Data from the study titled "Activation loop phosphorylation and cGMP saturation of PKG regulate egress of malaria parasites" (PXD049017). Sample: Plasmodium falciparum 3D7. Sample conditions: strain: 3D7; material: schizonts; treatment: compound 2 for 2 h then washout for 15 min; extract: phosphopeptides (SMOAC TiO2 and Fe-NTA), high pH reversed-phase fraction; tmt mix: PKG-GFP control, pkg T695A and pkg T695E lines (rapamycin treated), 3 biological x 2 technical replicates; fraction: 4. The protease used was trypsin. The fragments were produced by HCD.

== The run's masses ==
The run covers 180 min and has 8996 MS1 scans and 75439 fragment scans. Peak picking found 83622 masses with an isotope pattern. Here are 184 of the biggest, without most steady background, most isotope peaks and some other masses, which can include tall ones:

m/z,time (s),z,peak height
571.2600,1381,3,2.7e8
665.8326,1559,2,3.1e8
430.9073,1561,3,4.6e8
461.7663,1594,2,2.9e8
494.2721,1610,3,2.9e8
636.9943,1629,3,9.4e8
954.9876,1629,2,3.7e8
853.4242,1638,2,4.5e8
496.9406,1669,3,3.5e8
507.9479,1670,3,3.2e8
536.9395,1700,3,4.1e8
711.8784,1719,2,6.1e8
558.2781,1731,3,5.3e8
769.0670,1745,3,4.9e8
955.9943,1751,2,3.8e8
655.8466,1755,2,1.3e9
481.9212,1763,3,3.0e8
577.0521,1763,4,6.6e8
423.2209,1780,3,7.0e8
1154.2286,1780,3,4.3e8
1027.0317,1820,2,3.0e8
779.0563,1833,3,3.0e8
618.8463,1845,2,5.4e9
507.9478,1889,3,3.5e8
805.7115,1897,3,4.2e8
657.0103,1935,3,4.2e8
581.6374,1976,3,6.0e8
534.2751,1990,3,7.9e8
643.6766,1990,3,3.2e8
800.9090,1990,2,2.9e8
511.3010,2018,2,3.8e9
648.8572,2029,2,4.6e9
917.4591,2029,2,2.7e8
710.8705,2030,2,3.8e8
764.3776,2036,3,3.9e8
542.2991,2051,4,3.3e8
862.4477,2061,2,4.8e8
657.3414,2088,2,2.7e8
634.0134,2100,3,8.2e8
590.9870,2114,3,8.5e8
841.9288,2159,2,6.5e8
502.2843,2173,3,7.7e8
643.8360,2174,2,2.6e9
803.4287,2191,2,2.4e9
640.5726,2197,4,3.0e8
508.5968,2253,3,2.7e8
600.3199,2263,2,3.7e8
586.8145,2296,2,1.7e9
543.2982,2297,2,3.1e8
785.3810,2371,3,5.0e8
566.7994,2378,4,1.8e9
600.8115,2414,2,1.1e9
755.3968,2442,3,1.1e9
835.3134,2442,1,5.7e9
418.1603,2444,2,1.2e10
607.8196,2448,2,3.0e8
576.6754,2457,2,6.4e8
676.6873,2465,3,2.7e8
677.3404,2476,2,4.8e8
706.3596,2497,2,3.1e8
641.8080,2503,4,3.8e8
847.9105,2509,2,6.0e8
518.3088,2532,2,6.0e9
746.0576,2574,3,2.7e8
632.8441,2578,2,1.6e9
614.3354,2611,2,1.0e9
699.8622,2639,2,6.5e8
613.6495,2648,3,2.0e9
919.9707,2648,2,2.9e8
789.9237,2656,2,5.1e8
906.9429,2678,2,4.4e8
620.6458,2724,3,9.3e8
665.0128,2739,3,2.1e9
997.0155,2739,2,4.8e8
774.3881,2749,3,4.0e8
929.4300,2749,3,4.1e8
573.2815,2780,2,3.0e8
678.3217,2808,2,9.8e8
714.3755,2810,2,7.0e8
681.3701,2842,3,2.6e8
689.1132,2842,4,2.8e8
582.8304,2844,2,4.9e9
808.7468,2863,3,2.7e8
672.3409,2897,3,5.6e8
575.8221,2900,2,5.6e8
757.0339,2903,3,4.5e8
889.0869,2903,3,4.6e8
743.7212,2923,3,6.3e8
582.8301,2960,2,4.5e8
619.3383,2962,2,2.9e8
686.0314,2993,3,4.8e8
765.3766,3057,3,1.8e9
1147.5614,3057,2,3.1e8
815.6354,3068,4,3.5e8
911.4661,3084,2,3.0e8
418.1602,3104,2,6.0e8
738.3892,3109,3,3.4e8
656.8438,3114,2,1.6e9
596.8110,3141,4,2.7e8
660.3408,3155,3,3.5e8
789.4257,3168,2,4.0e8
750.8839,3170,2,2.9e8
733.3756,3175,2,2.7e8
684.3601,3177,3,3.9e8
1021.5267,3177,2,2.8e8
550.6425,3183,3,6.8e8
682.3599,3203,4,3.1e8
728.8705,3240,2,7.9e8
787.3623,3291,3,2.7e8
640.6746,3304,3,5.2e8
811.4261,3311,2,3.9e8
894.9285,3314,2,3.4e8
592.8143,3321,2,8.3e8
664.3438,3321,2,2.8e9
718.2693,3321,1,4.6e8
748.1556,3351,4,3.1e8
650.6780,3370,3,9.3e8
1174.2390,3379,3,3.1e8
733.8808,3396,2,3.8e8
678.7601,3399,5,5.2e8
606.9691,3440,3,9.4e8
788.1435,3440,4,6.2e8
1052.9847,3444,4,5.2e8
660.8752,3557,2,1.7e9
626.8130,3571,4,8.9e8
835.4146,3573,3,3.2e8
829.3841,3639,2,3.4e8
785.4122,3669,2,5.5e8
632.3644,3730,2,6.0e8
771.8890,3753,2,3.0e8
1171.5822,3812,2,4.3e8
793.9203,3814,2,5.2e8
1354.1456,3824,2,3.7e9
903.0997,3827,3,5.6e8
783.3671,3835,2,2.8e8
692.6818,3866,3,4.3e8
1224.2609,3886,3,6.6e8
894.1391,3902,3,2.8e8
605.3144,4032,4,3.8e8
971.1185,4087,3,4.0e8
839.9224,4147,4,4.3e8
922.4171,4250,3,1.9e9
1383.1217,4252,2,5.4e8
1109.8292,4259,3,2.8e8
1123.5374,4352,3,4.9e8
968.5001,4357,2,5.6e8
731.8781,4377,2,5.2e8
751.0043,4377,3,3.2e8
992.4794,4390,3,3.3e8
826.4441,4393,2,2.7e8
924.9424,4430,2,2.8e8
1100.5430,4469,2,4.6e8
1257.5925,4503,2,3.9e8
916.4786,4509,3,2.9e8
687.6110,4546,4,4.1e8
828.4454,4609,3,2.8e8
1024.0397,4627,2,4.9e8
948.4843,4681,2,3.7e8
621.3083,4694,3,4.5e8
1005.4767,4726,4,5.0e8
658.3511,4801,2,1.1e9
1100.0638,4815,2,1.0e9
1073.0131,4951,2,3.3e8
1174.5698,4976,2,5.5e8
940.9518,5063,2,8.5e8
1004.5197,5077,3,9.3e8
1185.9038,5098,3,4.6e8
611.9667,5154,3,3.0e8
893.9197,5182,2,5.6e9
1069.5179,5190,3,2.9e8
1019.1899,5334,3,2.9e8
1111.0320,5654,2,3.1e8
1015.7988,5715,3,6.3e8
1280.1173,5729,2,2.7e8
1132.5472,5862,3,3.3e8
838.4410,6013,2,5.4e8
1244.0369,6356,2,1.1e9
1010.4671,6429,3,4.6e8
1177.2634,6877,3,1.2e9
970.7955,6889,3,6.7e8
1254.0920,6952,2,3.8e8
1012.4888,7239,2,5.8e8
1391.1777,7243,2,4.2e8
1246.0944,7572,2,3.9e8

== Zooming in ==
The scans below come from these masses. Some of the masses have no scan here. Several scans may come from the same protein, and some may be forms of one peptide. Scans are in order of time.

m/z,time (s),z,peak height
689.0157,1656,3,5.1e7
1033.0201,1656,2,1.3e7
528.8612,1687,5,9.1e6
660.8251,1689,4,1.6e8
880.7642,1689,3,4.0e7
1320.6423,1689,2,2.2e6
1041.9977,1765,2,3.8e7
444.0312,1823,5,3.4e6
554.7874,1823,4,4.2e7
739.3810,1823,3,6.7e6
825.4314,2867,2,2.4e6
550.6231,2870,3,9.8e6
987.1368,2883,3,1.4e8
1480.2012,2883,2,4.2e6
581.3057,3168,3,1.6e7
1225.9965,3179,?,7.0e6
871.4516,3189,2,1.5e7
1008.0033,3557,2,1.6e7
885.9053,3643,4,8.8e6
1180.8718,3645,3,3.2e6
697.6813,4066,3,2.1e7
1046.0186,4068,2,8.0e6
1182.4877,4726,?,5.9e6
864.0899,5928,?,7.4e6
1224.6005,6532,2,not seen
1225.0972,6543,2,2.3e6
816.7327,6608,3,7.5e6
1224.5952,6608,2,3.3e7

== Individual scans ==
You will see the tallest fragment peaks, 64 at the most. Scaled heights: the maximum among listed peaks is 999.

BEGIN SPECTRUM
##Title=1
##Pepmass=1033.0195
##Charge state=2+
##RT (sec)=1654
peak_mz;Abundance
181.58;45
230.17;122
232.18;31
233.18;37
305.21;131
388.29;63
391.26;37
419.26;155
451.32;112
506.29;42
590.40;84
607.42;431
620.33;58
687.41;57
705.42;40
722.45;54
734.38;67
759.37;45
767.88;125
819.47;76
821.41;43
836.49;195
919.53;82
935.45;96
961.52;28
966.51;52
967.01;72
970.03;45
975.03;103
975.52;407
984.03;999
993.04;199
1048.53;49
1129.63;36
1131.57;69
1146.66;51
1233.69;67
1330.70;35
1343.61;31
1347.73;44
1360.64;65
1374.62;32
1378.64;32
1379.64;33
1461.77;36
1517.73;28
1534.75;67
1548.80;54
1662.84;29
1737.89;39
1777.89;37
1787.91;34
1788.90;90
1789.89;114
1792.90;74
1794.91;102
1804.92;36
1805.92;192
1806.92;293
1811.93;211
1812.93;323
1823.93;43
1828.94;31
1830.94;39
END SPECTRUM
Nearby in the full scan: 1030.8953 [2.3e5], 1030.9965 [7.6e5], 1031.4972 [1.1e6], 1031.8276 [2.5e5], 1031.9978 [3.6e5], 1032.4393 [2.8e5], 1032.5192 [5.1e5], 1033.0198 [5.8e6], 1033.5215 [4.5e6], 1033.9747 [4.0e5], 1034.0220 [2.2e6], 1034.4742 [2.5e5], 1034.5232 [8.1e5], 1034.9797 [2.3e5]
Likeliest peptide: (tmtpro)-NSNNSNLT(ph)NDRK(tmtpro), 99%
From: Protein CINCH (PF3D7_0407800, Q9U0K8)
Explained peaks:
| m/z | ion |
|---|---|
| 305.21 | tag ion |
| 391.26 | a1 |
| 419.26 | b1 |
| 451.32 | y1 |
| 506.29 | b2 |
| 590.40 | y2-17 |
| 607.42 | y2 |
| 620.33 | b3 |
| 705.42 | y3-17 |
| 722.45 | y3 |
| 734.38 | b4 |
| 819.47 | y4-17 |
| 821.41 | b5 |
| 836.49 | y4 |
| 919.53 | y5-98 |
| 935.45 | b6 |
| 984.03 | p-98^2 |
| 1048.53 | b7 |
| 1131.57 | b8-98 |
| 1146.66 | y7-98 |
| 1233.69 | y8-98 |
| 1347.73 | y9-98 |
| 1360.64 | b10-98 |
| 1461.77 | y10-98 |
| 1548.80 | y11-98 |

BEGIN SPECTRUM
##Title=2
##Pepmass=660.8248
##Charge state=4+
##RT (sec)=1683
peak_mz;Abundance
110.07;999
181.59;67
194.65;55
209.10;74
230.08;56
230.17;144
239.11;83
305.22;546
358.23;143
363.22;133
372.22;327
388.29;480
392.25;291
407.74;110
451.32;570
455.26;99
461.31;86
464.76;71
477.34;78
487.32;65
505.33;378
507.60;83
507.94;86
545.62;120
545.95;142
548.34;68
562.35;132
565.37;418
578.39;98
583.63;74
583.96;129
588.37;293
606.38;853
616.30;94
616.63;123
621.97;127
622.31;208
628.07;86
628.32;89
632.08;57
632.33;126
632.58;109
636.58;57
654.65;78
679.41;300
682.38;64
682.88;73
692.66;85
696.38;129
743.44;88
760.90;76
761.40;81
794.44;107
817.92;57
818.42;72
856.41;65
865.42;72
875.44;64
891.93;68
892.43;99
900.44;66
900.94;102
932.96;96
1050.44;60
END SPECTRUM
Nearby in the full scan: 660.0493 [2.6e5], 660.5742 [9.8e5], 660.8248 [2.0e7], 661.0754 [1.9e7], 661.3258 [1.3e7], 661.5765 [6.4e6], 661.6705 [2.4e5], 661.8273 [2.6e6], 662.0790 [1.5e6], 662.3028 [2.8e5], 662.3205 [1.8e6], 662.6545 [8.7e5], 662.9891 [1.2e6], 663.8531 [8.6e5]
Likeliest peptide: (tmtpro)-SLTHANS(ph)RTHENNDNNK(tmtpro), 55%; else (tmtpro)-SLTHANSRT(ph)HENNDNNK(tmtpro), 45%
From: Protein CINCH (PF3D7_0407800, Q9U0K8)
Explained peaks under the best match:
| m/z | ion |
|---|---|
| 110.07 | Imm-H |
| 209.10 | HA internal |
| 230.08 | ND internal |
| 239.11 | TH internal |
| 305.22 | tag ion |
| 363.22 | b4-18^2 |
| 372.22 | b4^2 |
| 392.25 | b1 |
| 407.74 | b5^2 |
| 451.32 | y1 |
| 464.76 | b6^2 |
| 477.34 | a2 |
| 487.32 | b2-18 |
| 505.33 | b2 |
| 548.34 | y2-17 |
| 565.37 | y2 |
| 578.39 | a3 |
| 588.37 | b3-18 |
| 606.38 | b3 |
| 679.41 | y3 |
| 696.38 | b10-98^2 |
| 743.44 | b4 |
| 760.90 | b11-98^2 |
| 761.40 | b11-98^2 iso1 |
| 794.44 | y4 |
| 817.92 | b12-98^2 |
| 818.42 | b12-98^2 iso1 |
| 900.44 | y13-98^2 |
| 900.94 | y13-98^2 iso1 |

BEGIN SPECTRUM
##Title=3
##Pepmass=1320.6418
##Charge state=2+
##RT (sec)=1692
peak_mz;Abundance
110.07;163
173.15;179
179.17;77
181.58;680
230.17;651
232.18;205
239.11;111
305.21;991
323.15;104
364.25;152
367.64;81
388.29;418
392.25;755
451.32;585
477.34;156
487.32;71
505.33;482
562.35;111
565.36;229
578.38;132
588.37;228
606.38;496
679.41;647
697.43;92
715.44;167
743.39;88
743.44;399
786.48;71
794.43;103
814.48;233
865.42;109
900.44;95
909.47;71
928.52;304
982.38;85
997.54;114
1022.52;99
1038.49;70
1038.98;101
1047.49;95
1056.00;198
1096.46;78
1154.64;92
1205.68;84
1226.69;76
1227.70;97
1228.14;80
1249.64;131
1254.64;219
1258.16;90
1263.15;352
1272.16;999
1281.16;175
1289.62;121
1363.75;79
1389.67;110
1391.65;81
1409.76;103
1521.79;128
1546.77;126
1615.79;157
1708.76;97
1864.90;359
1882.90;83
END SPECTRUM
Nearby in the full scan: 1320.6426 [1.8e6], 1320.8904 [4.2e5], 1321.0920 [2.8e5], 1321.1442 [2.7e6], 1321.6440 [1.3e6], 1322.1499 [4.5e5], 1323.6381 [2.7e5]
Likeliest peptide: (tmtpro)-SLTHANS(ph)RTHENNDNNK(tmtpro), 95%; else (tmtpro)-SLTHANSRT(ph)HENNDNNK(tmtpro), 5%
From: Protein CINCH (PF3D7_0407800, Q9U0K8)
Explained peaks under the best match:
| m/z | ion |
|---|---|
| 110.07 | Imm-H |
| 305.21 | tag ion |
| 323.15 | HAN internal |
| 364.25 | a1 |
| 392.25 | b1 |
| 451.32 | y1 |
| 477.34 | a2 |
| 487.32 | b2-18 |
| 505.33 | b2 |
| 565.36 | y2 |
| 578.38 | a3 |
| 588.37 | b3-18 |
| 606.38 | b3 |
| 679.41 | y3 |
| 715.44 | a4 |
| 743.44 | b4 |
| 786.48 | a5 |
| 794.43 | y4 |
| 814.48 | b5 |
| 900.44 | y13-98^2 |
| 928.52 | b6 |
| 997.54 | b7-98 |
| 1022.52 | y6 |
| 1389.67 | y9 |

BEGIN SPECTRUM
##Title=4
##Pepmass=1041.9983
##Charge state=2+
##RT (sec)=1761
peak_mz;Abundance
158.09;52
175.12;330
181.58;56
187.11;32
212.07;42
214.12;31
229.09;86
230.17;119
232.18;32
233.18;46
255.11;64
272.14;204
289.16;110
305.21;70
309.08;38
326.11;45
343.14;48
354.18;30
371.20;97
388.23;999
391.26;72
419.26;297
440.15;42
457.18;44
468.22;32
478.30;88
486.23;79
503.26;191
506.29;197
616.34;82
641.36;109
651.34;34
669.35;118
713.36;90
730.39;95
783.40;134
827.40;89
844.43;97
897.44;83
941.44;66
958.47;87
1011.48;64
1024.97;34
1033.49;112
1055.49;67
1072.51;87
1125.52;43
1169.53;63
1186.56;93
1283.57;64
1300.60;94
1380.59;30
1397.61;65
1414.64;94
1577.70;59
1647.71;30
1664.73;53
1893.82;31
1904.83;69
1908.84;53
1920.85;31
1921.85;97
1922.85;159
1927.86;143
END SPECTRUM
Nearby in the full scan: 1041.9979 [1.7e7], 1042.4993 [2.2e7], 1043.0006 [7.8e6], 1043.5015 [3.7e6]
Likeliest peptide: (tmtpro)-NSYNNNNNNNIDVNR, 99%
From: Protein CINCH (PF3D7_0407800, Q9U0K8)
Explained peaks:
| m/z | ion |
|---|---|
| 158.09 | y1-17 |
| 175.12 | y1 |
| 214.12 | VN internal |
| 229.09 | NN internal |
| 272.14 | y2-17 |
| 289.16 | y2 |
| 305.21 | tag ion |
| 343.14 | NNN internal |
| 371.20 | y3-17 |
| 388.23 | y3 |
| 391.26 | a1 |
| 419.26 | b1 |
| 457.18 | NNNN internal |
| 478.30 | a2 |
| 486.23 | y4-17 |
| 503.26 | y4 |
| 506.29 | b2 |
| 616.34 | y5 |
| 641.36 | a3 |
| 651.34 | b3-18 |
| 669.35 | b3 |
| 713.36 | y6-17 |
| 730.39 | y6 |
| 783.40 | b4 |
| 827.40 | y7-17 |
| 844.43 | y7 |
| 897.44 | b5 |
| 941.44 | y8-17 |
| 958.47 | y8 |
| 1011.48 | b6 |
| 1033.49 | p-17^2 |
| 1055.49 | y9-17 |
| 1072.51 | y9 |
| 1125.52 | b7 |
| 1169.53 | y10-17 |
| 1186.56 | y10 |
| 1283.57 | y11-17 |
| 1300.60 | y11 |
| 1397.61 | y12-17 |
| 1414.64 | y12 |
| 1577.70 | y13 |
| 1647.71 | y14-17 |
| 1664.73 | y14 |

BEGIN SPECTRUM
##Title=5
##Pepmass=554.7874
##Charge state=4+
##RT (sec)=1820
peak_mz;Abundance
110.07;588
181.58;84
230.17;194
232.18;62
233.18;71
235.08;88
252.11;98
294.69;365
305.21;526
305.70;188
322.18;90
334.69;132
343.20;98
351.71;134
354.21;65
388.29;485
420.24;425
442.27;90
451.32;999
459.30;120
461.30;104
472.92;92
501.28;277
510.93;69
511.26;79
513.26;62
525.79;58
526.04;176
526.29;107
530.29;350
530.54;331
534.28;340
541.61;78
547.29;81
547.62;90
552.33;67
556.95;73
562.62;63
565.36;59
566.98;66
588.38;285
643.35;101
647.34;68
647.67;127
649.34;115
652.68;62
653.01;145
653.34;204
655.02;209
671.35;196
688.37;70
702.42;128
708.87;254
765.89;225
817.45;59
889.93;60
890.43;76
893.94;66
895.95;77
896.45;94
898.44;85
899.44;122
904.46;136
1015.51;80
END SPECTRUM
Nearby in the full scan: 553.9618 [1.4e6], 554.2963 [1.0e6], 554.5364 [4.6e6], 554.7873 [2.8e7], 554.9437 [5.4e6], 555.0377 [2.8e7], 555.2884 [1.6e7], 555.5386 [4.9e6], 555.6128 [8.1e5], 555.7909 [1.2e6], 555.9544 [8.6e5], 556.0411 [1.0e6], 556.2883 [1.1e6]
Likeliest peptide: (tmtpro)-DNHK(tmtpro)S(ph)EDNHK(tmtpro), 99%
From: Protein CINCH (PF3D7_0407800, Q9U0K8)
Explained peaks:
| m/z | ion |
|---|---|
| 110.07 | Imm-H |
| 252.11 | NH internal |
| 294.69 | y2^2 |
| 305.21 | tag ion |
| 343.20 | y3-17^2 |
| 351.71 | y3^2 |
| 420.24 | b1 |
| 451.32 | y1 |
| 530.29 | p-98^4 |
| 530.54 | p-98^4 iso1 |
| 534.28 | b2 |
| 552.33 | b4^2 |
| 588.38 | y2 |
| 643.35 | a3 |
| 671.35 | b3 |
| 702.42 | y3 |
| 708.87 | b7-98^2 |
| 765.89 | b8-98^2 |
| 817.45 | y4 |
| 890.43 | y9-17^2 |
| 1015.51 | y6-98 |

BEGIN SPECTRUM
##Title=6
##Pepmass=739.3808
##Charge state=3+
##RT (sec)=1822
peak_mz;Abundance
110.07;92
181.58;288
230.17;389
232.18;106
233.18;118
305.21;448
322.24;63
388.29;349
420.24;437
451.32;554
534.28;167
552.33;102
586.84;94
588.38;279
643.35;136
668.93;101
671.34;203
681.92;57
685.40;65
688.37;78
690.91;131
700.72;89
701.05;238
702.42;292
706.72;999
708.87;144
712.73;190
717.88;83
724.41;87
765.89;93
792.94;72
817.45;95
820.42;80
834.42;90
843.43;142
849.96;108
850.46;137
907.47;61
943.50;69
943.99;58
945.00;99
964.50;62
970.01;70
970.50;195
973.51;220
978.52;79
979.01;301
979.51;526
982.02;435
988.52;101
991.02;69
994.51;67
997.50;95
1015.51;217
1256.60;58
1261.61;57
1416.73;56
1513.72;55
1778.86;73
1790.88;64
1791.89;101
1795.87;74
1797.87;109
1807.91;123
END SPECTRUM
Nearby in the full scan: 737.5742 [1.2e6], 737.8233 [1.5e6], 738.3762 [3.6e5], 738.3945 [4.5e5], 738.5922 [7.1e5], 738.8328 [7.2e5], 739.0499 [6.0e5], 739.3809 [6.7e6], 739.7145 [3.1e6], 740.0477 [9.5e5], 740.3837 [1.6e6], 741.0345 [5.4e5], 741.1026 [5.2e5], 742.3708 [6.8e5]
Same neutral mass as scan 5, in a different charge state and at about the same time. Shared peaks include scan 5's b1, b2, b3, b4^2, y1, y2, y3 and y4.
Likeliest peptide: (tmtpro)-DNHK(tmtpro)S(ph)EDNHK(tmtpro), 99%
From: Protein CINCH (PF3D7_0407800, Q9U0K8)
Explained peaks:
| m/z | ion |
|---|---|
| 110.07 | Imm-H |
| 305.21 | tag ion |
| 420.24 | b1 |
| 451.32 | y1 |
| 534.28 | b2 |
| 552.33 | b4^2 |
| 586.84 | b5-98^2 |
| 588.38 | y2 |
| 643.35 | a3 |
| 671.34 | b3 |
| 685.40 | y3-17 |
| 702.42 | y3 |
| 706.72 | p-98^3 |
| 708.87 | b7-98^2 |
| 724.41 | y7-98^2 |
| 765.89 | b8-98^2 |
| 792.94 | y8-98^2 |
| 817.45 | y4 |
| 834.42 | b9-98^2 |
| 849.96 | y9-98^2 |
| 850.46 | y9-98^2 iso1 |
| 1015.51 | y6-98 |
| 1416.73 | b7-98 |

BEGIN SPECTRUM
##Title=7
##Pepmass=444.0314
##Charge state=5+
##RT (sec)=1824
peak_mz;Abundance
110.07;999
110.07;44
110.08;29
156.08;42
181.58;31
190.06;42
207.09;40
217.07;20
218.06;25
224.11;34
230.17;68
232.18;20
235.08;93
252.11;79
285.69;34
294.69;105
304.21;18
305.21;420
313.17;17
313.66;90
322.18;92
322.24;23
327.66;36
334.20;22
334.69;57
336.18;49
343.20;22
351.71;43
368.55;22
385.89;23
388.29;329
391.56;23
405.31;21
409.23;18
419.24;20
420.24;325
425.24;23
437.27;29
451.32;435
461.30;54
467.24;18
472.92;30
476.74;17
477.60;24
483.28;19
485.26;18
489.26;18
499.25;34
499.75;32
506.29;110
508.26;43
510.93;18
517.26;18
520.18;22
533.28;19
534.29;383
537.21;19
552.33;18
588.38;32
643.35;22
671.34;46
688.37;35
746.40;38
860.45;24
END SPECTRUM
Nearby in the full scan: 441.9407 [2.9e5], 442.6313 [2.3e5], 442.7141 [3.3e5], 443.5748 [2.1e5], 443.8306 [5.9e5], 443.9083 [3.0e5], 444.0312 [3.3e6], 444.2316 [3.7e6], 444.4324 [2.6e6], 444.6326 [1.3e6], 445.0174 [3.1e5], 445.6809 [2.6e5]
The same neutral mass as scan 6, at another charge and at about the same time. The peaks in common include that scan's b1, b2, b3, b4^2, y1 and y2.
Likeliest peptide: (tmtpro)-DNHK(tmtpro)S(ph)EDNHK(tmtpro), 99%
From: Protein CINCH (PF3D7_0407800, Q9U0K8)
Explained peaks:
| m/z | ion |
|---|---|
| 110.07 | Imm-H |
| 224.11 | NH-28 internal |
| 252.11 | NH internal |
| 294.69 | y2^2 |
| 305.21 | tag ion |
| 327.66 | b3-17^2 |
| 336.18 | b3^2 |
| 343.20 | y3-17^2 |
| 351.71 | y3^2 |
| 368.55 | b4^3 |
| 409.23 | y4^2 |
| 420.24 | b1 |
| 451.32 | y1 |
| 506.29 | a2 |
| 508.26 | y6-98^2 |
| 534.29 | b2 |
| 552.33 | b4^2 |
| 588.38 | y2 |
| 643.35 | a3 |
| 671.34 | b3 |

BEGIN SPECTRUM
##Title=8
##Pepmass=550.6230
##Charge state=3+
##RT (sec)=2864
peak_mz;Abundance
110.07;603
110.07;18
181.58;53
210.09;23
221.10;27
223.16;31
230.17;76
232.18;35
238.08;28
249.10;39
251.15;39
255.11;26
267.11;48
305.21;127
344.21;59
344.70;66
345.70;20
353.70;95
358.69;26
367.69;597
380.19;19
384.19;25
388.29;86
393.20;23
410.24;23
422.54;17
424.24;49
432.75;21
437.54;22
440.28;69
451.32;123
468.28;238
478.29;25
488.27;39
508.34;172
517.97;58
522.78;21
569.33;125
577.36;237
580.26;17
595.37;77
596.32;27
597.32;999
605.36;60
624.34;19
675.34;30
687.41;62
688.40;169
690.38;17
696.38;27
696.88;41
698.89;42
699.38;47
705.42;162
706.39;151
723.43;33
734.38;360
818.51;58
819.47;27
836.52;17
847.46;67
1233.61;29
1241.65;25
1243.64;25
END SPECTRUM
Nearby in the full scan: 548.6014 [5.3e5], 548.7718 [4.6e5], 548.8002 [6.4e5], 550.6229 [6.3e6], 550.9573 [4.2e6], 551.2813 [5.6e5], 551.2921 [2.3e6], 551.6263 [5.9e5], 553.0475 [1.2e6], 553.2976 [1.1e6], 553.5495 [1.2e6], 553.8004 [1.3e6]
Likeliest peptide: (tmtpro)-YEHLQS(ph)GK(tmtpro), 99%
From: Protein CINCH (PF3D7_0407800, Q9U0K8)
Explained peaks:
| m/z | ion |
|---|---|
| 110.07 | Imm-H |
| 223.16 | HL-28 internal |
| 249.10 | EH-18 internal |
| 251.15 | HL internal |
| 267.11 | EH internal |
| 305.21 | tag ion |
| 358.69 | b3-18^2 |
| 367.69 | b3^2 |
| 380.19 | EHL internal |
| 393.20 | y4-18^2 |
| 424.24 | b4^2 |
| 440.28 | a1 |
| 451.32 | y1 |
| 468.28 | b1 |
| 478.29 | y6-98^2 |
| 488.27 | b5^2 |
| 508.34 | y2 |
| 517.97 | p-98^3 |
| 522.78 | b6-98^2 |
| 569.33 | a2 |
| 577.36 | y3-98 |
| 597.32 | b2 |
| 675.34 | y3 |
| 705.42 | y4-98 |
| 706.39 | a3 |
| 734.38 | b3 |
| 818.51 | y5-98 |
| 819.47 | a4 |
| 847.46 | b4 |

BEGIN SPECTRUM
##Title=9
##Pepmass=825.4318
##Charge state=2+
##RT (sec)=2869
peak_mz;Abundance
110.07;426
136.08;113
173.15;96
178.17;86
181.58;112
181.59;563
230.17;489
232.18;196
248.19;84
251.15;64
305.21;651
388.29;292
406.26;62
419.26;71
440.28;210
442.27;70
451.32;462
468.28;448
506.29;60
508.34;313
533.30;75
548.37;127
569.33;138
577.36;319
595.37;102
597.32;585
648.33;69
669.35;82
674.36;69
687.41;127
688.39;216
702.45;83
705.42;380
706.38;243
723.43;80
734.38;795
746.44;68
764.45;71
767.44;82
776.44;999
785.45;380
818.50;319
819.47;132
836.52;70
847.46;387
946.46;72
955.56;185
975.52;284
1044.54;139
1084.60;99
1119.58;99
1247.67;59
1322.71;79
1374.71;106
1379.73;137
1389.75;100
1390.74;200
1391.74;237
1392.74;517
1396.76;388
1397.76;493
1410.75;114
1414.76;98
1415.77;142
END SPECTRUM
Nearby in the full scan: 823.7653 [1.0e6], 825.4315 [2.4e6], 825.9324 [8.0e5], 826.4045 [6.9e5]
Same neutral mass as scan 8, at another charge and at about the same time. The peaks in common include that scan's b1, b2, b3, b4, y1 and y2.
Likeliest peptide: (tmtpro)-YEHLQS(ph)GK(tmtpro), 99%
From: Protein CINCH (PF3D7_0407800, Q9U0K8)
Explained peaks:
| m/z | ion |
|---|---|
| 110.07 | Imm-H |
| 136.08 | Imm-Y |
| 251.15 | HL internal |
| 305.21 | tag ion |
| 440.28 | a1 |
| 451.32 | y1 |
| 468.28 | b1 |
| 508.34 | y2 |
| 569.33 | a2 |
| 577.36 | y3-98 |
| 597.32 | b2 |
| 705.42 | y4-98 |
| 706.38 | a3 |
| 734.38 | b3 |
| 776.44 | p-98^2 |
| 818.50 | y5-98 |
| 819.47 | a4 |
| 847.46 | b4 |
| 955.56 | y6-98 |
| 975.52 | b5 |
| 1044.54 | b6-98 |
| 1084.60 | y7-98 |

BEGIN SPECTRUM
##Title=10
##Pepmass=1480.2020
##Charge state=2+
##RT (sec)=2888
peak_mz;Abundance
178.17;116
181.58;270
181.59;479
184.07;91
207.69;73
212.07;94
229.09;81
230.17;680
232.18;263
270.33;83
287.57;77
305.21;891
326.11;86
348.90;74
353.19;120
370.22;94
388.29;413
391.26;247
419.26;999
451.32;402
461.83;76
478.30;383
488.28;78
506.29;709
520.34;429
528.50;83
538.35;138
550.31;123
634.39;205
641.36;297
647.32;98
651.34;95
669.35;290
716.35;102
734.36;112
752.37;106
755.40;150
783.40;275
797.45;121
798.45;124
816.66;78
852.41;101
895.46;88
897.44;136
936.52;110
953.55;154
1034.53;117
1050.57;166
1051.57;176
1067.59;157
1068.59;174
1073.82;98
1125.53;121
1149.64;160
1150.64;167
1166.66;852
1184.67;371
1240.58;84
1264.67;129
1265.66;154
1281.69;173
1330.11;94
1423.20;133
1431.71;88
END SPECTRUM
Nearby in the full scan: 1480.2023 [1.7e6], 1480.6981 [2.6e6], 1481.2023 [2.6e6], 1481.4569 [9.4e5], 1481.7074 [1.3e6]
Compared with scan 4, this peptide measures about 876.41 Da heavier. Recurring here: scan 4's b1, b2, b3, b4, b5 and b7.
Likeliest peptide: (tmtpro)-NSYNNNNNNNIDVNRYNS(ph)K(tmtpro), 99%
From: Protein CINCH (PF3D7_0407800, Q9U0K8)
Explained peaks:
| m/z | ion |
|---|---|
| 229.09 | NN internal |
| 305.21 | tag ion |
| 370.22 | VNR internal |
| 391.26 | a1 |
| 419.26 | b1 |
| 451.32 | y1 |
| 478.30 | a2 |
| 488.28 | b2-18 |
| 506.29 | b2 |
| 520.34 | y2-98 |
| 634.39 | y3-98 |
| 641.36 | a3 |
| 651.34 | b3-18 |
| 669.35 | b3 |
| 755.40 | a4 |
| 783.40 | b4 |
| 797.45 | y4-98 |
| 798.45 | y4-98 iso1 |
| 852.41 | y11-17^2 |
| 897.44 | b5 |
| 953.55 | y5-98 |
| 1067.59 | y6-98 |
| 1068.59 | y6-98 iso1 |
| 1125.53 | b7 |
| 1166.66 | y7-98 |
| 1281.69 | y8-98 |

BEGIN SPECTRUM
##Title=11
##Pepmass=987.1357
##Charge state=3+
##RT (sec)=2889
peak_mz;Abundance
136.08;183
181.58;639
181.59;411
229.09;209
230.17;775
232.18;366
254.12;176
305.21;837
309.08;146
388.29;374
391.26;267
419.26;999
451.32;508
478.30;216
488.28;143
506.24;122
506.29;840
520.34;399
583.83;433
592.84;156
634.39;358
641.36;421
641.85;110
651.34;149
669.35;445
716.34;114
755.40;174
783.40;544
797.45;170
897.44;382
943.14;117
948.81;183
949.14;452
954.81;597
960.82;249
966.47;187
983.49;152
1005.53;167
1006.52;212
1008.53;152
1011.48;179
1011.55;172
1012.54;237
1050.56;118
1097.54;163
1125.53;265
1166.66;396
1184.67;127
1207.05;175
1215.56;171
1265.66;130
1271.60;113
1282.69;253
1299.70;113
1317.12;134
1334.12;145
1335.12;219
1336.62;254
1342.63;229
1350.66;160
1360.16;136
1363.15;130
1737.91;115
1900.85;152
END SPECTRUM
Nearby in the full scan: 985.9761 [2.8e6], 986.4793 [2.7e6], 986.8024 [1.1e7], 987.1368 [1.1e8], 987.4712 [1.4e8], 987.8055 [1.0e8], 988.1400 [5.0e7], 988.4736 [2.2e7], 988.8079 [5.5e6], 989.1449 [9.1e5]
Same neutral mass as scan 10, at another charge and at about the same time. Recurring here: scan 10's b1, b2, b3, b4, b5, b7 and y1.
Likeliest peptide: (tmtpro)-NSYNNNNNNNIDVNRYNS(ph)K(tmtpro), 99%
From: Protein CINCH (PF3D7_0407800, Q9U0K8)
Explained peaks:
| m/z | ion |
|---|---|
| 136.08 | Imm-Y |
| 229.09 | NN internal |
| 305.21 | tag ion |
| 391.26 | a1 |
| 419.26 | b1 |
| 451.32 | y1 |
| 478.30 | a2 |
| 488.28 | b2-18 |
| 506.29 | b2 |
| 520.34 | y2-98 |
| 583.83 | y7-98^2 |
| 634.39 | y3-98 |
| 641.36 | a3 |
| 651.34 | b3-18 |
| 669.35 | b3 |
| 755.40 | a4 |
| 783.40 | b4 |
| 797.45 | y4-98 |
| 897.44 | b5 |
| 983.49 | a6 |
| 1011.48 | b6 |
| 1125.53 | b7 |
| 1166.66 | y7-98 |

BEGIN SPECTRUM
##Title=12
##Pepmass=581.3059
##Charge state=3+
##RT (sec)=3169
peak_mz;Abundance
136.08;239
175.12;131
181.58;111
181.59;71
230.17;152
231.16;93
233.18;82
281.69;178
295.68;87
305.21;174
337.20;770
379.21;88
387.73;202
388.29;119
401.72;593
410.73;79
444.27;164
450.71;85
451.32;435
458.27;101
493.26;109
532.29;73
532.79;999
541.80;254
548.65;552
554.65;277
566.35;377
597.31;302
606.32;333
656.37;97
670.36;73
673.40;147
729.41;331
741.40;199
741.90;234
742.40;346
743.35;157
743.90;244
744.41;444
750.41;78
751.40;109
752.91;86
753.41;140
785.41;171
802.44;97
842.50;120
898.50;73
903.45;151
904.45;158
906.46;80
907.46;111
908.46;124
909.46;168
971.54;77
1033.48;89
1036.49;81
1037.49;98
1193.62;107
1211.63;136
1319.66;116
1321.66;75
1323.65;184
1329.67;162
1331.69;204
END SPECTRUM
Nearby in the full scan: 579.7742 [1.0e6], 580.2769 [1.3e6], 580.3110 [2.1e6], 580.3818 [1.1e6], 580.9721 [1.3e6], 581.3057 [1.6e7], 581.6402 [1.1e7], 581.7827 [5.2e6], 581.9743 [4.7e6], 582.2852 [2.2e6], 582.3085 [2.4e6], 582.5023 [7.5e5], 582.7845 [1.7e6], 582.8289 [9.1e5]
Likeliest peptide: (tmtpro)-RET(ph)ELYDK(tmtpro), 99%
From: Protein CINCH (PF3D7_0407800, Q9U0K8)
Explained peaks:
| m/z | ion |
|---|---|
| 136.08 | Imm-Y |
| 231.16 | b1^2 |
| 295.68 | b2^2 |
| 305.21 | tag ion |
| 337.20 | b3-98^2 |
| 401.72 | b4-98^2 |
| 450.71 | b4^2 |
| 451.32 | y1 |
| 458.27 | b5-98^2 |
| 548.65 | p-98^3 |
| 566.35 | y2 |
| 597.31 | b7-98^2 |
| 673.40 | b3-98 |
| 729.41 | y3 |
| 802.44 | b4-98 |
| 842.50 | y4 |
| 971.54 | y5 |
| 1193.62 | b7-98 |

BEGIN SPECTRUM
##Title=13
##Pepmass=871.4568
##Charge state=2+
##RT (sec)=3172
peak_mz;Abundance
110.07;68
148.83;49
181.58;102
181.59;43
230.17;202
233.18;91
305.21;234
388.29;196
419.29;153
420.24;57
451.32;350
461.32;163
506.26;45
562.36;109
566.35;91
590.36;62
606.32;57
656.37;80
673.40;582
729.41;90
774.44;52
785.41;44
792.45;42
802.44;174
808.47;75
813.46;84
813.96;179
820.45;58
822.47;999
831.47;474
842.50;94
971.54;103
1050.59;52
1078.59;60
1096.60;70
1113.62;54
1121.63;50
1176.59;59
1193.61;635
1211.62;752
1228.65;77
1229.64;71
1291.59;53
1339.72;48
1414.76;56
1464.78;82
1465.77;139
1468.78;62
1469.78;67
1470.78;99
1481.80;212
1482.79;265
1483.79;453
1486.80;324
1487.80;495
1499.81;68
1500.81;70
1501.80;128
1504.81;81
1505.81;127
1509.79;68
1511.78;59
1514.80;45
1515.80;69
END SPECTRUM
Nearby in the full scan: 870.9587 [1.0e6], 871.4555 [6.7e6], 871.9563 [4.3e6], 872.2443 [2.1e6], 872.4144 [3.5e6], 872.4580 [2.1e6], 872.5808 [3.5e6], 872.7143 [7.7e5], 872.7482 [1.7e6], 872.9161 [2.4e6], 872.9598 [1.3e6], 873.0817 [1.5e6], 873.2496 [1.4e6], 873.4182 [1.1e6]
The same neutral mass as scan 12, at another charge and at about the same time. Recurring here: scan 12's y1, y2, y3, y4 and y5.
Likeliest peptide: (tmtpro)-RET(ph)ELYDK(tmtpro), 99%
From: Protein CINCH (PF3D7_0407800, Q9U0K8)
Explained peaks:
| m/z | ion |
|---|---|
| 305.21 | tag ion |
| 451.32 | y1 |
| 461.32 | b1 |
| 562.36 | a2 |
| 566.35 | y2 |
| 590.36 | b2 |
| 673.40 | b3-98 |
| 729.41 | y3 |
| 802.44 | b4-98 |
| 822.47 | p-98^2 |
| 842.50 | y4 |
| 971.54 | y5 |
| 1078.59 | b6-98 |
| 1193.61 | b7-98 |
| 1291.59 | b7 |

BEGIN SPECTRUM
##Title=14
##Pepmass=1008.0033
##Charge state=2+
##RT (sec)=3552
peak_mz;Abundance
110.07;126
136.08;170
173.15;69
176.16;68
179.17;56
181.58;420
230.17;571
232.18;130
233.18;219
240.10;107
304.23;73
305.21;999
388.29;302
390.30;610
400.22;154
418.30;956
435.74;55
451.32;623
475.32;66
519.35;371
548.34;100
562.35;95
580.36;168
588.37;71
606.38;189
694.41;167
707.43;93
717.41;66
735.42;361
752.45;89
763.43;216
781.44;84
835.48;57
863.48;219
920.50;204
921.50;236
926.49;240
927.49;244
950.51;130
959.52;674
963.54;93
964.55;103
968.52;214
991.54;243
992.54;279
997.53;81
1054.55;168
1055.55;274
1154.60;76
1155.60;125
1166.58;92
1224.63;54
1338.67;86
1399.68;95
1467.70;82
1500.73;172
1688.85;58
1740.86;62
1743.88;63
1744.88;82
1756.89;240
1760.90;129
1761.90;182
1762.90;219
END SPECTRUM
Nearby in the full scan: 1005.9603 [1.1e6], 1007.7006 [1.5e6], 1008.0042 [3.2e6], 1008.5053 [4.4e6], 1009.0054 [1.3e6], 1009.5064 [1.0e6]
Likeliest peptide: (tmtpro)-ITSEQGAYS(ph)NEK(tmtpro), 99%
From: Protein CINCH (PF3D7_0407800, Q9U0K8)
Explained peaks:
| m/z | ion |
|---|---|
| 136.08 | Imm-Y |
| 305.21 | tag ion |
| 390.30 | a1 |
| 418.30 | b1 |
| 451.32 | y1 |
| 519.35 | b2 |
| 562.35 | y2-18 |
| 580.36 | y2 |
| 588.37 | b3-18 |
| 606.38 | b3 |
| 694.41 | y3 |
| 707.43 | a4 |
| 717.41 | b4-18 |
| 735.42 | b4 |
| 763.43 | y4-98 |
| 835.48 | a5 |
| 863.48 | b5 |
| 920.50 | b6 |
| 921.50 | b6 iso1 |
| 926.49 | y5-98 |
| 927.49 | y5-98 iso1 |
| 963.54 | a7 |
| 964.55 | a7 iso1 |
| 991.54 | b7 |
| 992.54 | b7 iso1 |
| 997.53 | y6-98 |
| 1054.55 | y7-98 |
| 1154.60 | b8 |

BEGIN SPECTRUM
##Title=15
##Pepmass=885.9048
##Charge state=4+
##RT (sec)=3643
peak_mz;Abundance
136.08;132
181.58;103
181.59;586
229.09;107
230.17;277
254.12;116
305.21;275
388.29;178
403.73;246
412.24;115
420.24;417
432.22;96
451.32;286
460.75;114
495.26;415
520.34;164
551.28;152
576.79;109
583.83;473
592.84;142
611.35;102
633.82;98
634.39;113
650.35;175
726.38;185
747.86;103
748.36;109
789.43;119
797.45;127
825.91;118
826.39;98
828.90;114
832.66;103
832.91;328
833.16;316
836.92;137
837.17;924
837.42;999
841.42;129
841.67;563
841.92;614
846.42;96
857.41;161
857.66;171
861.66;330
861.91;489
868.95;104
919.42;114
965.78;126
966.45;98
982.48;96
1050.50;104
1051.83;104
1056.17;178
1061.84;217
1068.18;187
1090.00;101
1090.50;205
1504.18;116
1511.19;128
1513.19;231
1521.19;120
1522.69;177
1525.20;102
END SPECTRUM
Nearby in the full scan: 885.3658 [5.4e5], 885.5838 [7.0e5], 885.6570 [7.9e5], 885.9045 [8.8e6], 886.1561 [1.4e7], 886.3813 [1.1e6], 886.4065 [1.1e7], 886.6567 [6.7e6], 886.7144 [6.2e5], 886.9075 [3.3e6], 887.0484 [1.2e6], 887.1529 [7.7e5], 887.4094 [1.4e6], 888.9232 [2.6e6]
Likeliest peptide: (tmtpro)-DMVRNS(ph)YNNNNNNNIDVNRYNS(ph)K(tmtpro), 99%
From: Protein CINCH (PF3D7_0407800, Q9U0K8)
Explained peaks:
| m/z | ion |
|---|---|
| 136.08 | Imm-Y |
| 305.21 | tag ion |
| 403.73 | b4^2 |
| 420.24 | b1 |
| 451.32 | y1 |
| 460.75 | b5^2 |
| 495.26 | b6-98^2 |
| 520.34 | y2-98 |
| 551.28 | b2 |
| 576.79 | b7-98^2 |
| 583.83 | y7-98^2 |
| 633.82 | b8-98^2 |
| 634.39 | y3-98 |
| 650.35 | b3 |
| 747.86 | b10-98^2 |
| 748.36 | b10-98^2 iso1 |
| 789.43 | b4-17 |
| 797.45 | y4-98 |
| 868.95 | y12-98^2 |
| 966.45 | y13-17^2 |
| 1090.00 | b16-98^2 |
| 1090.50 | b16-98^2 iso1 |

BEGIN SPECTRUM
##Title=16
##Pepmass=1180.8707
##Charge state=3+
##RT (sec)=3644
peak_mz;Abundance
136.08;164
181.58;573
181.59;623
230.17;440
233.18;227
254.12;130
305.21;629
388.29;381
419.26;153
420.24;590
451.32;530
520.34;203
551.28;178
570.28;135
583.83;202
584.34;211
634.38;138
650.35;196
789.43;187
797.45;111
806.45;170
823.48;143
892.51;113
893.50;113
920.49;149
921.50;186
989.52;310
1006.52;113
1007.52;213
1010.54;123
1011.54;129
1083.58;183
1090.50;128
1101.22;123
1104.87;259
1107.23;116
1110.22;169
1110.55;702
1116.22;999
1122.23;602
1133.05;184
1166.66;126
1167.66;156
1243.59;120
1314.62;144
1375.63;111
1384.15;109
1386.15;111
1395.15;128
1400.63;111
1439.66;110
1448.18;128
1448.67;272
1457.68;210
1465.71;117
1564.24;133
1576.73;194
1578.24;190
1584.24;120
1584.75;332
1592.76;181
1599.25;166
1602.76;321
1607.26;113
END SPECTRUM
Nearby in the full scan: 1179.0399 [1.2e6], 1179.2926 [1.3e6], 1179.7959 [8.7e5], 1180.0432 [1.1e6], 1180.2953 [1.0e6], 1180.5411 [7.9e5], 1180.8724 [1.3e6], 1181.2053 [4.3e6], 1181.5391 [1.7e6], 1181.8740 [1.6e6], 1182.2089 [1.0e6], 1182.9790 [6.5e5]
The same neutral mass as scan 15, in a different charge state and at about the same time. Recurring here: that scan's b1, b2, b3 and y1.
Likeliest peptide: (tmtpro)-DMVRNS(ph)YNNNNNNNIDVNRYNS(ph)K(tmtpro), 70%; else (tmtpro)-DMVRNSY(ph)NNNNNNNIDVNRYNS(ph)K(tmtpro), 30%
From: Protein CINCH (PF3D7_0407800, Q9U0K8)
Explained peaks under the best match:
| m/z | ion |
|---|---|
| 136.08 | Imm-Y |
| 305.21 | tag ion |
| 420.24 | b1 |
| 451.32 | y1 |
| 520.34 | y2-98 |
| 551.28 | b2 |
| 583.83 | y7-98^2 |
| 584.34 | y7-98^2 iso1 |
| 634.38 | y3-98 |
| 650.35 | b3 |
| 789.43 | b4-17 |
| 797.45 | y4-98 |
| 806.45 | b4 |
| 892.51 | a5 |
| 920.49 | b5 |
| 989.52 | b6-98 |
| 1166.66 | y7-98 |
| 1167.66 | y7-98 iso1 |

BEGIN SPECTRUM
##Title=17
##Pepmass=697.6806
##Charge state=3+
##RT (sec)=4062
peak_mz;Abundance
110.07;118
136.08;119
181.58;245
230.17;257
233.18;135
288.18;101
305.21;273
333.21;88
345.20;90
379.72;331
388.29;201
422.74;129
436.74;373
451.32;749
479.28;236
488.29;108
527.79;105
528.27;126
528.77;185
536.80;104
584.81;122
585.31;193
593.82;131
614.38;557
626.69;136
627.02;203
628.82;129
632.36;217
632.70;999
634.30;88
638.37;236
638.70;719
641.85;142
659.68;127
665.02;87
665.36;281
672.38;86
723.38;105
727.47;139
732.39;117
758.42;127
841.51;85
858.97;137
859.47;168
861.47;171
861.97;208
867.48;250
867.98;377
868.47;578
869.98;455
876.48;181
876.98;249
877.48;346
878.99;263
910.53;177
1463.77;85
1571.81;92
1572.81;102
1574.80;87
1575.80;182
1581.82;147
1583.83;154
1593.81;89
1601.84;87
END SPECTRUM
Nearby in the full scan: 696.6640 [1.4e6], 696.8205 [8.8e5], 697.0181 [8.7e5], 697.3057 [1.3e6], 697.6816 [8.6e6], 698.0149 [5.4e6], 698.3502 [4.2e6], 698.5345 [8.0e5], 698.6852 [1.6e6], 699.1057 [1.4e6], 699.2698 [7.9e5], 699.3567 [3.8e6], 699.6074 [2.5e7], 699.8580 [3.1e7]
Likeliest peptide: (tmtpro)-NRNS(ph)NIS(ph)NLYK(tmtpro), 99%
From: Protein CINCH (PF3D7_0407800, Q9U0K8)
Explained peaks:
| m/z | ion |
|---|---|
| 136.08 | Imm-Y |
| 288.18 | b2^2 |
| 305.21 | tag ion |
| 345.20 | b3^2 |
| 379.72 | b4-98^2 |
| 436.74 | b5-98^2 |
| 451.32 | y1 |
| 614.38 | y2 |
| 665.02 | p-98^3 |
| 672.38 | b3-17 |
| 727.47 | y3 |
| 758.42 | b4-98 |
| 841.51 | y4 |
| 910.53 | y5-98 |
| 1574.80 | y10-98 |

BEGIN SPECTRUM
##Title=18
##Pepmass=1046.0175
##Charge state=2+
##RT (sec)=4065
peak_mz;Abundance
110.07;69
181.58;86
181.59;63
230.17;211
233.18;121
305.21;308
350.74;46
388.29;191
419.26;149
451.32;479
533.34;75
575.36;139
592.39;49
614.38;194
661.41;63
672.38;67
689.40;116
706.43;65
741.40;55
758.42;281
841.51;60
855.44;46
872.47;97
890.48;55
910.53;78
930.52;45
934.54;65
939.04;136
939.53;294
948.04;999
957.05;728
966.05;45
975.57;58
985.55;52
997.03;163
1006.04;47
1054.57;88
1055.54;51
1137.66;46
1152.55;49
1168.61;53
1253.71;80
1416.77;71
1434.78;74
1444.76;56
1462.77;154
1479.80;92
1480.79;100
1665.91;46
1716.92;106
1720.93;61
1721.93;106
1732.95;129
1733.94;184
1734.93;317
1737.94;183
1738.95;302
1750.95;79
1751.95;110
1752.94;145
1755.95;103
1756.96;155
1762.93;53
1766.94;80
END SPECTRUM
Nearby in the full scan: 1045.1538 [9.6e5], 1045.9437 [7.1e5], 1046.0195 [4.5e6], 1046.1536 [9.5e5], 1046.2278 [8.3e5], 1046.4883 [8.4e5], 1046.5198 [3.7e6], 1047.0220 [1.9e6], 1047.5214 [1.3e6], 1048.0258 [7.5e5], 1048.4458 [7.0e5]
Same neutral mass as scan 17, at another charge and at about the same time. Shared peaks include that scan's y1, y2 and y4.
Likeliest peptide: (tmtpro)-NRNS(ph)NIS(ph)NLYK(tmtpro), 99%
From: Protein CINCH (PF3D7_0407800, Q9U0K8)
Explained peaks:
| m/z | ion |
|---|---|
| 305.21 | tag ion |
| 419.26 | b1 |
| 451.32 | y1 |
| 575.36 | b2 |
| 614.38 | y2 |
| 661.41 | a3 |
| 672.38 | b3-17 |
| 689.40 | b3 |
| 758.42 | b4-98 |
| 841.51 | y4 |
| 872.47 | b5-98 |
| 910.53 | y5-98 |
| 985.55 | b6-98 |
| 997.03 | p-98^2 |
| 1137.66 | y7-98 |
| 1152.55 | b7-98 |

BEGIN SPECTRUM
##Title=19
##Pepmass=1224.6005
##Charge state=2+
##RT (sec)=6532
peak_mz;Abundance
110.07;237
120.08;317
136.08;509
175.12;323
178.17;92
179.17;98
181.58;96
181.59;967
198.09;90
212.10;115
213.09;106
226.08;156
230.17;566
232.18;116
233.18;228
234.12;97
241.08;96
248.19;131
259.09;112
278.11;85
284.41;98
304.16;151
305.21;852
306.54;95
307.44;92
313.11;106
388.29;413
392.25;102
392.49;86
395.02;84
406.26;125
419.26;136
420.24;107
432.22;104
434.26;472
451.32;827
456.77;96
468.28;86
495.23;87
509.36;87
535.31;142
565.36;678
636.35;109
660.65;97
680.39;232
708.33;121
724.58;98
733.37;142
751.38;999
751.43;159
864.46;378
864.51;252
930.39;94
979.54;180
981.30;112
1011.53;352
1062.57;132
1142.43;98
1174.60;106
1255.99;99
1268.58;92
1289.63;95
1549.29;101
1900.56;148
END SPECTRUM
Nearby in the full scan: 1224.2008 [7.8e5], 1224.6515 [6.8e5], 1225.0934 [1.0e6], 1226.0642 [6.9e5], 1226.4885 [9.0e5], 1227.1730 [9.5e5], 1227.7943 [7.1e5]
Likeliest peptide: (tmtpro)-ETTDLFYNT(ph)DLADNK(tmtpro), 99%
From: Protein CINCH (PF3D7_0407800, Q9U0K8)
Explained peaks:
| m/z | ion |
|---|---|
| 120.08 | Imm-F |
| 136.08 | Imm-Y |
| 278.11 | YN internal |
| 305.21 | tag ion |
| 406.26 | a1 |
| 434.26 | b1 |
| 451.32 | y1 |
| 535.31 | b2 |
| 565.36 | y2 |
| 636.35 | b3 |
| 680.39 | y3 |
| 733.37 | b4-18 |
| 751.38 | b4 |
| 751.43 | y4 |
| 864.46 | b5 |
| 864.51 | y5 |
| 979.54 | y6 |
| 1011.53 | b6 |
| 1062.57 | y7-98 |
| 1174.60 | b7 |

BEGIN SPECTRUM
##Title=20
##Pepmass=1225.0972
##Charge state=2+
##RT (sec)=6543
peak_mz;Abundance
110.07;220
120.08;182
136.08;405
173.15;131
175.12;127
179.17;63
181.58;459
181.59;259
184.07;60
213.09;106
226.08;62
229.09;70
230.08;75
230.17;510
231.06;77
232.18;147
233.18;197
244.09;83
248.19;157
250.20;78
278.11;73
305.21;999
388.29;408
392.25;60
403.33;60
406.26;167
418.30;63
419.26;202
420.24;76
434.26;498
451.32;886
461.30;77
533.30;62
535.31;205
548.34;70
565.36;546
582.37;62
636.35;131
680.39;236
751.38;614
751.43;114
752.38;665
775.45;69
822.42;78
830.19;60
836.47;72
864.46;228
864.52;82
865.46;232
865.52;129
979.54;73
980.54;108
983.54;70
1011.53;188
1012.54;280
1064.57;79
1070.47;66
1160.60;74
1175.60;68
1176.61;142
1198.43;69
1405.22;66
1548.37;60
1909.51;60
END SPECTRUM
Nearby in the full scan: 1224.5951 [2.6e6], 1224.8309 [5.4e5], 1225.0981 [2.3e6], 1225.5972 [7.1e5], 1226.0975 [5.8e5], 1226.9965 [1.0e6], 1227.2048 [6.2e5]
Likeliest peptide: (tmtpro)-ETTDLFYNT(ph)DLADNK(tmtpro) at M+1, 85%; else (tmtpro)-ETTDLFY(ph)NTDLADNK(tmtpro) at M+1, 15%
From: Protein CINCH (PF3D7_0407800, Q9U0K8)
Explained peaks under the best match:
| m/z | ion |
|---|---|
| 120.08 | Imm-F |
| 136.08 | Imm-Y |
| 305.21 | tag ion |
| 406.26 | a1 |
| 434.26 | b1 |
| 451.32 | y1 |
| 535.31 | b2 |
| 548.34 | y2-17 |
| 565.36 | y2 |
| 636.35 | b3 |
| 680.39 | y3 |
| 751.38 | b4 |
| 751.43 | y4 |
| 752.38 | b4 iso1 |
| 836.47 | a5 |
| 864.46 | b5 |
| 864.52 | y5 |
| 865.46 | b5 iso1 |
| 865.52 | y5 iso1 |
| 979.54 | y6 |
| 980.54 | y6 iso1 |
| 983.54 | a6 |
| 1011.53 | b6 |
| 1012.54 | b6 iso1 |
| 1175.60 | p-98^2 |

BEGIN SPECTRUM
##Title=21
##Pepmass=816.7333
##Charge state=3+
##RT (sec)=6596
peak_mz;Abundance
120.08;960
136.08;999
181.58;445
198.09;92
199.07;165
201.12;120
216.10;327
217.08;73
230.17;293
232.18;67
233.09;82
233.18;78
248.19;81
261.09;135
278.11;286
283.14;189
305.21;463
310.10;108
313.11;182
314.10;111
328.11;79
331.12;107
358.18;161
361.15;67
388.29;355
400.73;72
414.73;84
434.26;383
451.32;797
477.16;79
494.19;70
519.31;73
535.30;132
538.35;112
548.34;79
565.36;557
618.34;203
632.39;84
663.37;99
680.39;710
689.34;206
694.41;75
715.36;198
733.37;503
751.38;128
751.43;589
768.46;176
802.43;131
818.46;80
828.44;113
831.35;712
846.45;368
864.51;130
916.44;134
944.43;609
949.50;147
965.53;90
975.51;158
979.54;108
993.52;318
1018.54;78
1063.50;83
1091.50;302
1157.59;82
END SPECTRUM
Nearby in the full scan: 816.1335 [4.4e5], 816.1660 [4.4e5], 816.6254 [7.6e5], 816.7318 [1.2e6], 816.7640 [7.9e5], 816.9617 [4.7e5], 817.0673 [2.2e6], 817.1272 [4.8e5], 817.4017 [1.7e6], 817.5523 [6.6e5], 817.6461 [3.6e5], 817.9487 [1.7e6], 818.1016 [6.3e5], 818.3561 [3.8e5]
The same neutral mass as scan 19, in a different charge state. A modification may sit on another residue here, which would move the fragments between the two sites. The peaks in common include that scan's b1, b2, y1, y2, y3, y4, y5 and y6.
Likeliest peptide: (tmtpro)-ETT(ph)DLFYNTDLADNK(tmtpro), 95%
From: Protein CINCH (PF3D7_0407800, Q9U0K8)
Explained peaks:
| m/z | ion |
|---|---|
| 120.08 | Imm-F |
| 136.08 | Imm-Y |
| 198.09 | NT-18 internal |
| 199.07 | TD-18 internal |
| 216.10 | NT internal |
| 217.08 | TD internal |
| 278.11 | YN internal |
| 305.21 | tag ion |
| 313.11 | NTD-18 internal |
| 331.12 | NTD internal |
| 434.26 | b1 |
| 451.32 | y1 |
| 494.19 | YNTD internal |
| 535.30 | b2 |
| 548.34 | y2-17 |
| 565.36 | y2 |
| 618.34 | b3-98 |
| 663.37 | y3-17 |
| 680.39 | y3 |
| 733.37 | b4-98 |
| 751.43 | y4 |
| 831.35 | b4 |
| 846.45 | b5-98 |
| 864.51 | y5 |
| 916.44 | a5 |
| 944.43 | b5 |
| 979.54 | y6 |
| 993.52 | b6-98 |
| 1063.50 | a6 |
| 1091.50 | b6 |

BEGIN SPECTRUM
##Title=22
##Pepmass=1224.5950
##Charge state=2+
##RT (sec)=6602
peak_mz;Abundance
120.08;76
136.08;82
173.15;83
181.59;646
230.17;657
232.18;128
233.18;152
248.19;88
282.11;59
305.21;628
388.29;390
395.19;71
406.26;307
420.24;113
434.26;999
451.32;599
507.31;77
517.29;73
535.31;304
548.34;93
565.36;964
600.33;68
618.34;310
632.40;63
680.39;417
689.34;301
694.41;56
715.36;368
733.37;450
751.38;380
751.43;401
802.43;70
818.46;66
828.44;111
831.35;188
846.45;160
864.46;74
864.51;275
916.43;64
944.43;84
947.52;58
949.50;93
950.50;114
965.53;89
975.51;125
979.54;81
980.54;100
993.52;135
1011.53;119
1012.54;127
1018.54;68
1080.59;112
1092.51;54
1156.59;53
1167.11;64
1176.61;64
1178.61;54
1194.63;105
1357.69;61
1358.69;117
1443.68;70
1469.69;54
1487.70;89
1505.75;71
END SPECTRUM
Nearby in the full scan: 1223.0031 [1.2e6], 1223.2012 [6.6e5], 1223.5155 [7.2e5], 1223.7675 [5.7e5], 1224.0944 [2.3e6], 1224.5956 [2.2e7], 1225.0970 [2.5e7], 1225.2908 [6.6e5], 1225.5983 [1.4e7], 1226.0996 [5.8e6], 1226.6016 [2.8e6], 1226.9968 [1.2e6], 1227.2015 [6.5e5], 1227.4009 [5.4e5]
Same neutral mass as scan 21, at another charge and at about the same time. The peaks in common include that scan's b4, b5, y1, y2, y3, y4, y5 and y6.
Likeliest peptide: (tmtpro)-ETT(ph)DLFYNTDLADNK(tmtpro), 98%
From: Protein CINCH (PF3D7_0407800, Q9U0K8)
Explained peaks:
| m/z | ion |
|---|---|
| 120.08 | Imm-F |
| 136.08 | Imm-Y |
| 305.21 | tag ion |
| 406.26 | a1 |
| 434.26 | b1 |
| 451.32 | y1 |
| 507.31 | a2 |
| 517.29 | b2-18 |
| 535.31 | b2 |
| 548.34 | y2-17 |
| 565.36 | y2 |
| 618.34 | b3-98 |
| 680.39 | y3 |
| 733.37 | b4-98 |
| 751.43 | y4 |
| 831.35 | b4 |
| 846.45 | b5-98 |
| 864.51 | y5 |
| 916.43 | a5 |
| 944.43 | b5 |
| 979.54 | y6 |
| 980.54 | y6 iso1 |
| 993.52 | b6-98 |
| 1080.59 | y7 |
| 1156.59 | b7-98 |
| 1176.61 | y8-18 |
| 1194.63 | y8 |
| 1357.69 | y9 |

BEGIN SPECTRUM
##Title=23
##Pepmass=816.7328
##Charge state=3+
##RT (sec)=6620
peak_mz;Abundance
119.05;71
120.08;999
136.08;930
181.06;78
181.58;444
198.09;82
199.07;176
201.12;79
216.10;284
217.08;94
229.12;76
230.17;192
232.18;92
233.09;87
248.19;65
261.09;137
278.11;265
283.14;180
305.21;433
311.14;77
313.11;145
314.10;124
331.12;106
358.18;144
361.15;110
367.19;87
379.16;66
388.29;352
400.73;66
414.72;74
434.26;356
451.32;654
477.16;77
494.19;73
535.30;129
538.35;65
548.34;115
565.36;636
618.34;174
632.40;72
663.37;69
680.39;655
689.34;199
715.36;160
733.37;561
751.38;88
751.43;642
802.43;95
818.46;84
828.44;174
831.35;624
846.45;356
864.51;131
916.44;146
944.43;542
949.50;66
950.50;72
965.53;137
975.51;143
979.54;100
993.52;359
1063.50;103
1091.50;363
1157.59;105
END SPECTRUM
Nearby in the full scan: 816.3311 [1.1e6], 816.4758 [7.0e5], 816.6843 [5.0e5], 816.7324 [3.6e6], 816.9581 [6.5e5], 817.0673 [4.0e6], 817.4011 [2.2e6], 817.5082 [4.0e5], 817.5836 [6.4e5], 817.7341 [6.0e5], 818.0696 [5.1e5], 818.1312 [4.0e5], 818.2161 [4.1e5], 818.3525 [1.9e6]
The same neutral mass as scan 22, in a different charge state and at about the same time. Shared peaks include scan 22's b4, b5, y1, y2, y3, y4, y5 and y6.
Likeliest peptide: (tmtpro)-ETT(ph)DLFYNTDLADNK(tmtpro), 95%
From: Protein CINCH (PF3D7_0407800, Q9U0K8)
Explained peaks:
| m/z | ion |
|---|---|
| 120.08 | Imm-F |
| 136.08 | Imm-Y |
| 198.09 | NT-18 internal |
| 199.07 | TD-18 internal |
| 201.12 | DL-28 internal |
| 216.10 | NT internal |
| 217.08 | TD internal |
| 229.12 | DL internal |
| 278.11 | YN internal |
| 283.14 | FY-28 internal |
| 305.21 | tag ion |
| 311.14 | FY internal |
| 313.11 | NTD-18 internal |
| 331.12 | NTD internal |
| 361.15 | YNT-18 internal |
| 379.16 | YNT internal |
| 434.26 | b1 |
| 451.32 | y1 |
| 494.19 | YNTD internal |
| 535.30 | b2 |
| 548.34 | y2-17 |
| 565.36 | y2 |
| 618.34 | b3-98 |
| 663.37 | y3-17 |
| 680.39 | y3 |
| 733.37 | b4-98 |
| 751.43 | y4 |
| 831.35 | b4 |
| 846.45 | b5-98 |
| 864.51 | y5 |
| 916.44 | a5 |
| 944.43 | b5 |
| 979.54 | y6 |
| 993.52 | b6-98 |
| 1063.50 | a6 |
| 1091.50 | b6 |

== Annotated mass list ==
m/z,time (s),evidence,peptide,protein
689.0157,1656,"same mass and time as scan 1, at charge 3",(tmtpro)-NSNNSNLT(ph)NDRK(tmtpro),Protein CINCH (Q9U0K8)
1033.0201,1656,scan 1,(tmtpro)-NSNNSNLT(ph)NDRK(tmtpro),Protein CINCH (Q9U0K8)
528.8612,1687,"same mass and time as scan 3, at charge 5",(tmtpro)-SLTHANS(ph)RTHENNDNNK(tmtpro) (site uncertain),Protein CINCH (Q9U0K8)
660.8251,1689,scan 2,(tmtpro)-SLTHANS(ph)RTHENNDNNK(tmtpro) (site uncertain),Protein CINCH (Q9U0K8)
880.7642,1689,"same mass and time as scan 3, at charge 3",(tmtpro)-SLTHANS(ph)RTHENNDNNK(tmtpro) (site uncertain),Protein CINCH (Q9U0K8)
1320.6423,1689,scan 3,(tmtpro)-SLTHANS(ph)RTHENNDNNK(tmtpro) (site uncertain),Protein CINCH (Q9U0K8)
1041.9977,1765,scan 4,(tmtpro)-NSYNNNNNNNIDVNR,Protein CINCH (Q9U0K8)
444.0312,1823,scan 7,(tmtpro)-DNHK(tmtpro)S(ph)EDNHK(tmtpro),Protein CINCH (Q9U0K8)
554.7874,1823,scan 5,(tmtpro)-DNHK(tmtpro)S(ph)EDNHK(tmtpro),Protein CINCH (Q9U0K8)
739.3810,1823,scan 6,(tmtpro)-DNHK(tmtpro)S(ph)EDNHK(tmtpro),Protein CINCH (Q9U0K8)
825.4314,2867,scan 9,(tmtpro)-YEHLQS(ph)GK(tmtpro),Protein CINCH (Q9U0K8)
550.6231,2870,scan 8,(tmtpro)-YEHLQS(ph)GK(tmtpro),Protein CINCH (Q9U0K8)
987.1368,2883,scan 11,(tmtpro)-NSYNNNNNNNIDVNRYNS(ph)K(tmtpro),Protein CINCH (Q9U0K8)
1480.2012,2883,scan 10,(tmtpro)-NSYNNNNNNNIDVNRYNS(ph)K(tmtpro),Protein CINCH (Q9U0K8)
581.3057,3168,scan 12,(tmtpro)-RET(ph)ELYDK(tmtpro),Protein CINCH (Q9U0K8)
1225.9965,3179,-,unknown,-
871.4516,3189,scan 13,(tmtpro)-RET(ph)ELYDK(tmtpro),Protein CINCH (Q9U0K8)
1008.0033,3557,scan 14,(tmtpro)-ITSEQGAYS(ph)NEK(tmtpro),Protein CINCH (Q9U0K8)
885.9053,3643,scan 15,(tmtpro)-DMVRNS(ph)YNNNNNNNIDVNRYNS(ph)K(tmtpro),Protein CINCH (Q9U0K8)
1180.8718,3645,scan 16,(tmtpro)-DMVRNS(ph)YNNNNNNNIDVNRYNS(ph)K(tmtpro) (site uncertain),Protein CINCH (Q9U0K8)
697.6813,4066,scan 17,(tmtpro)-NRNS(ph)NIS(ph)NLYK(tmtpro),Protein CINCH (Q9U0K8)
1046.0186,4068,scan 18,(tmtpro)-NRNS(ph)NIS(ph)NLYK(tmtpro),Protein CINCH (Q9U0K8)
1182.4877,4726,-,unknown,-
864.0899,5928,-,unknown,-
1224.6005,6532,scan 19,(tmtpro)-ETTDLFYNT(ph)DLADNK(tmtpro),Protein CINCH (Q9U0K8)
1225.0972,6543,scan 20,(tmtpro)-ETTDLFYNT(ph)DLADNK(tmtpro) at M+1 (site uncertain),Protein CINCH (Q9U0K8)
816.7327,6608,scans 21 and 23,(tmtpro)-ETT(ph)DLFYNTDLADNK(tmtpro),Protein CINCH (Q9U0K8)
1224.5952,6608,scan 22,(tmtpro)-ETT(ph)DLFYNTDLADNK(tmtpro),Protein CINCH (Q9U0K8)

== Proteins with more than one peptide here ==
- Scans 1, 2, 3, 4, 5, 6, 7, 8, 9, 10, 11, 12, 13, 14, 15, 16, 17, 18, 19, 20, 21, 22 and 23: 11 peptides of Protein CINCH (PF3D7_0407800, Q9U0K8). These scans cover residues 552-563, 587-609, 643-650, 682-692, 849-860, 918-925, 944-953, 1534-1548 and 1561-1577 of its 1960 residues.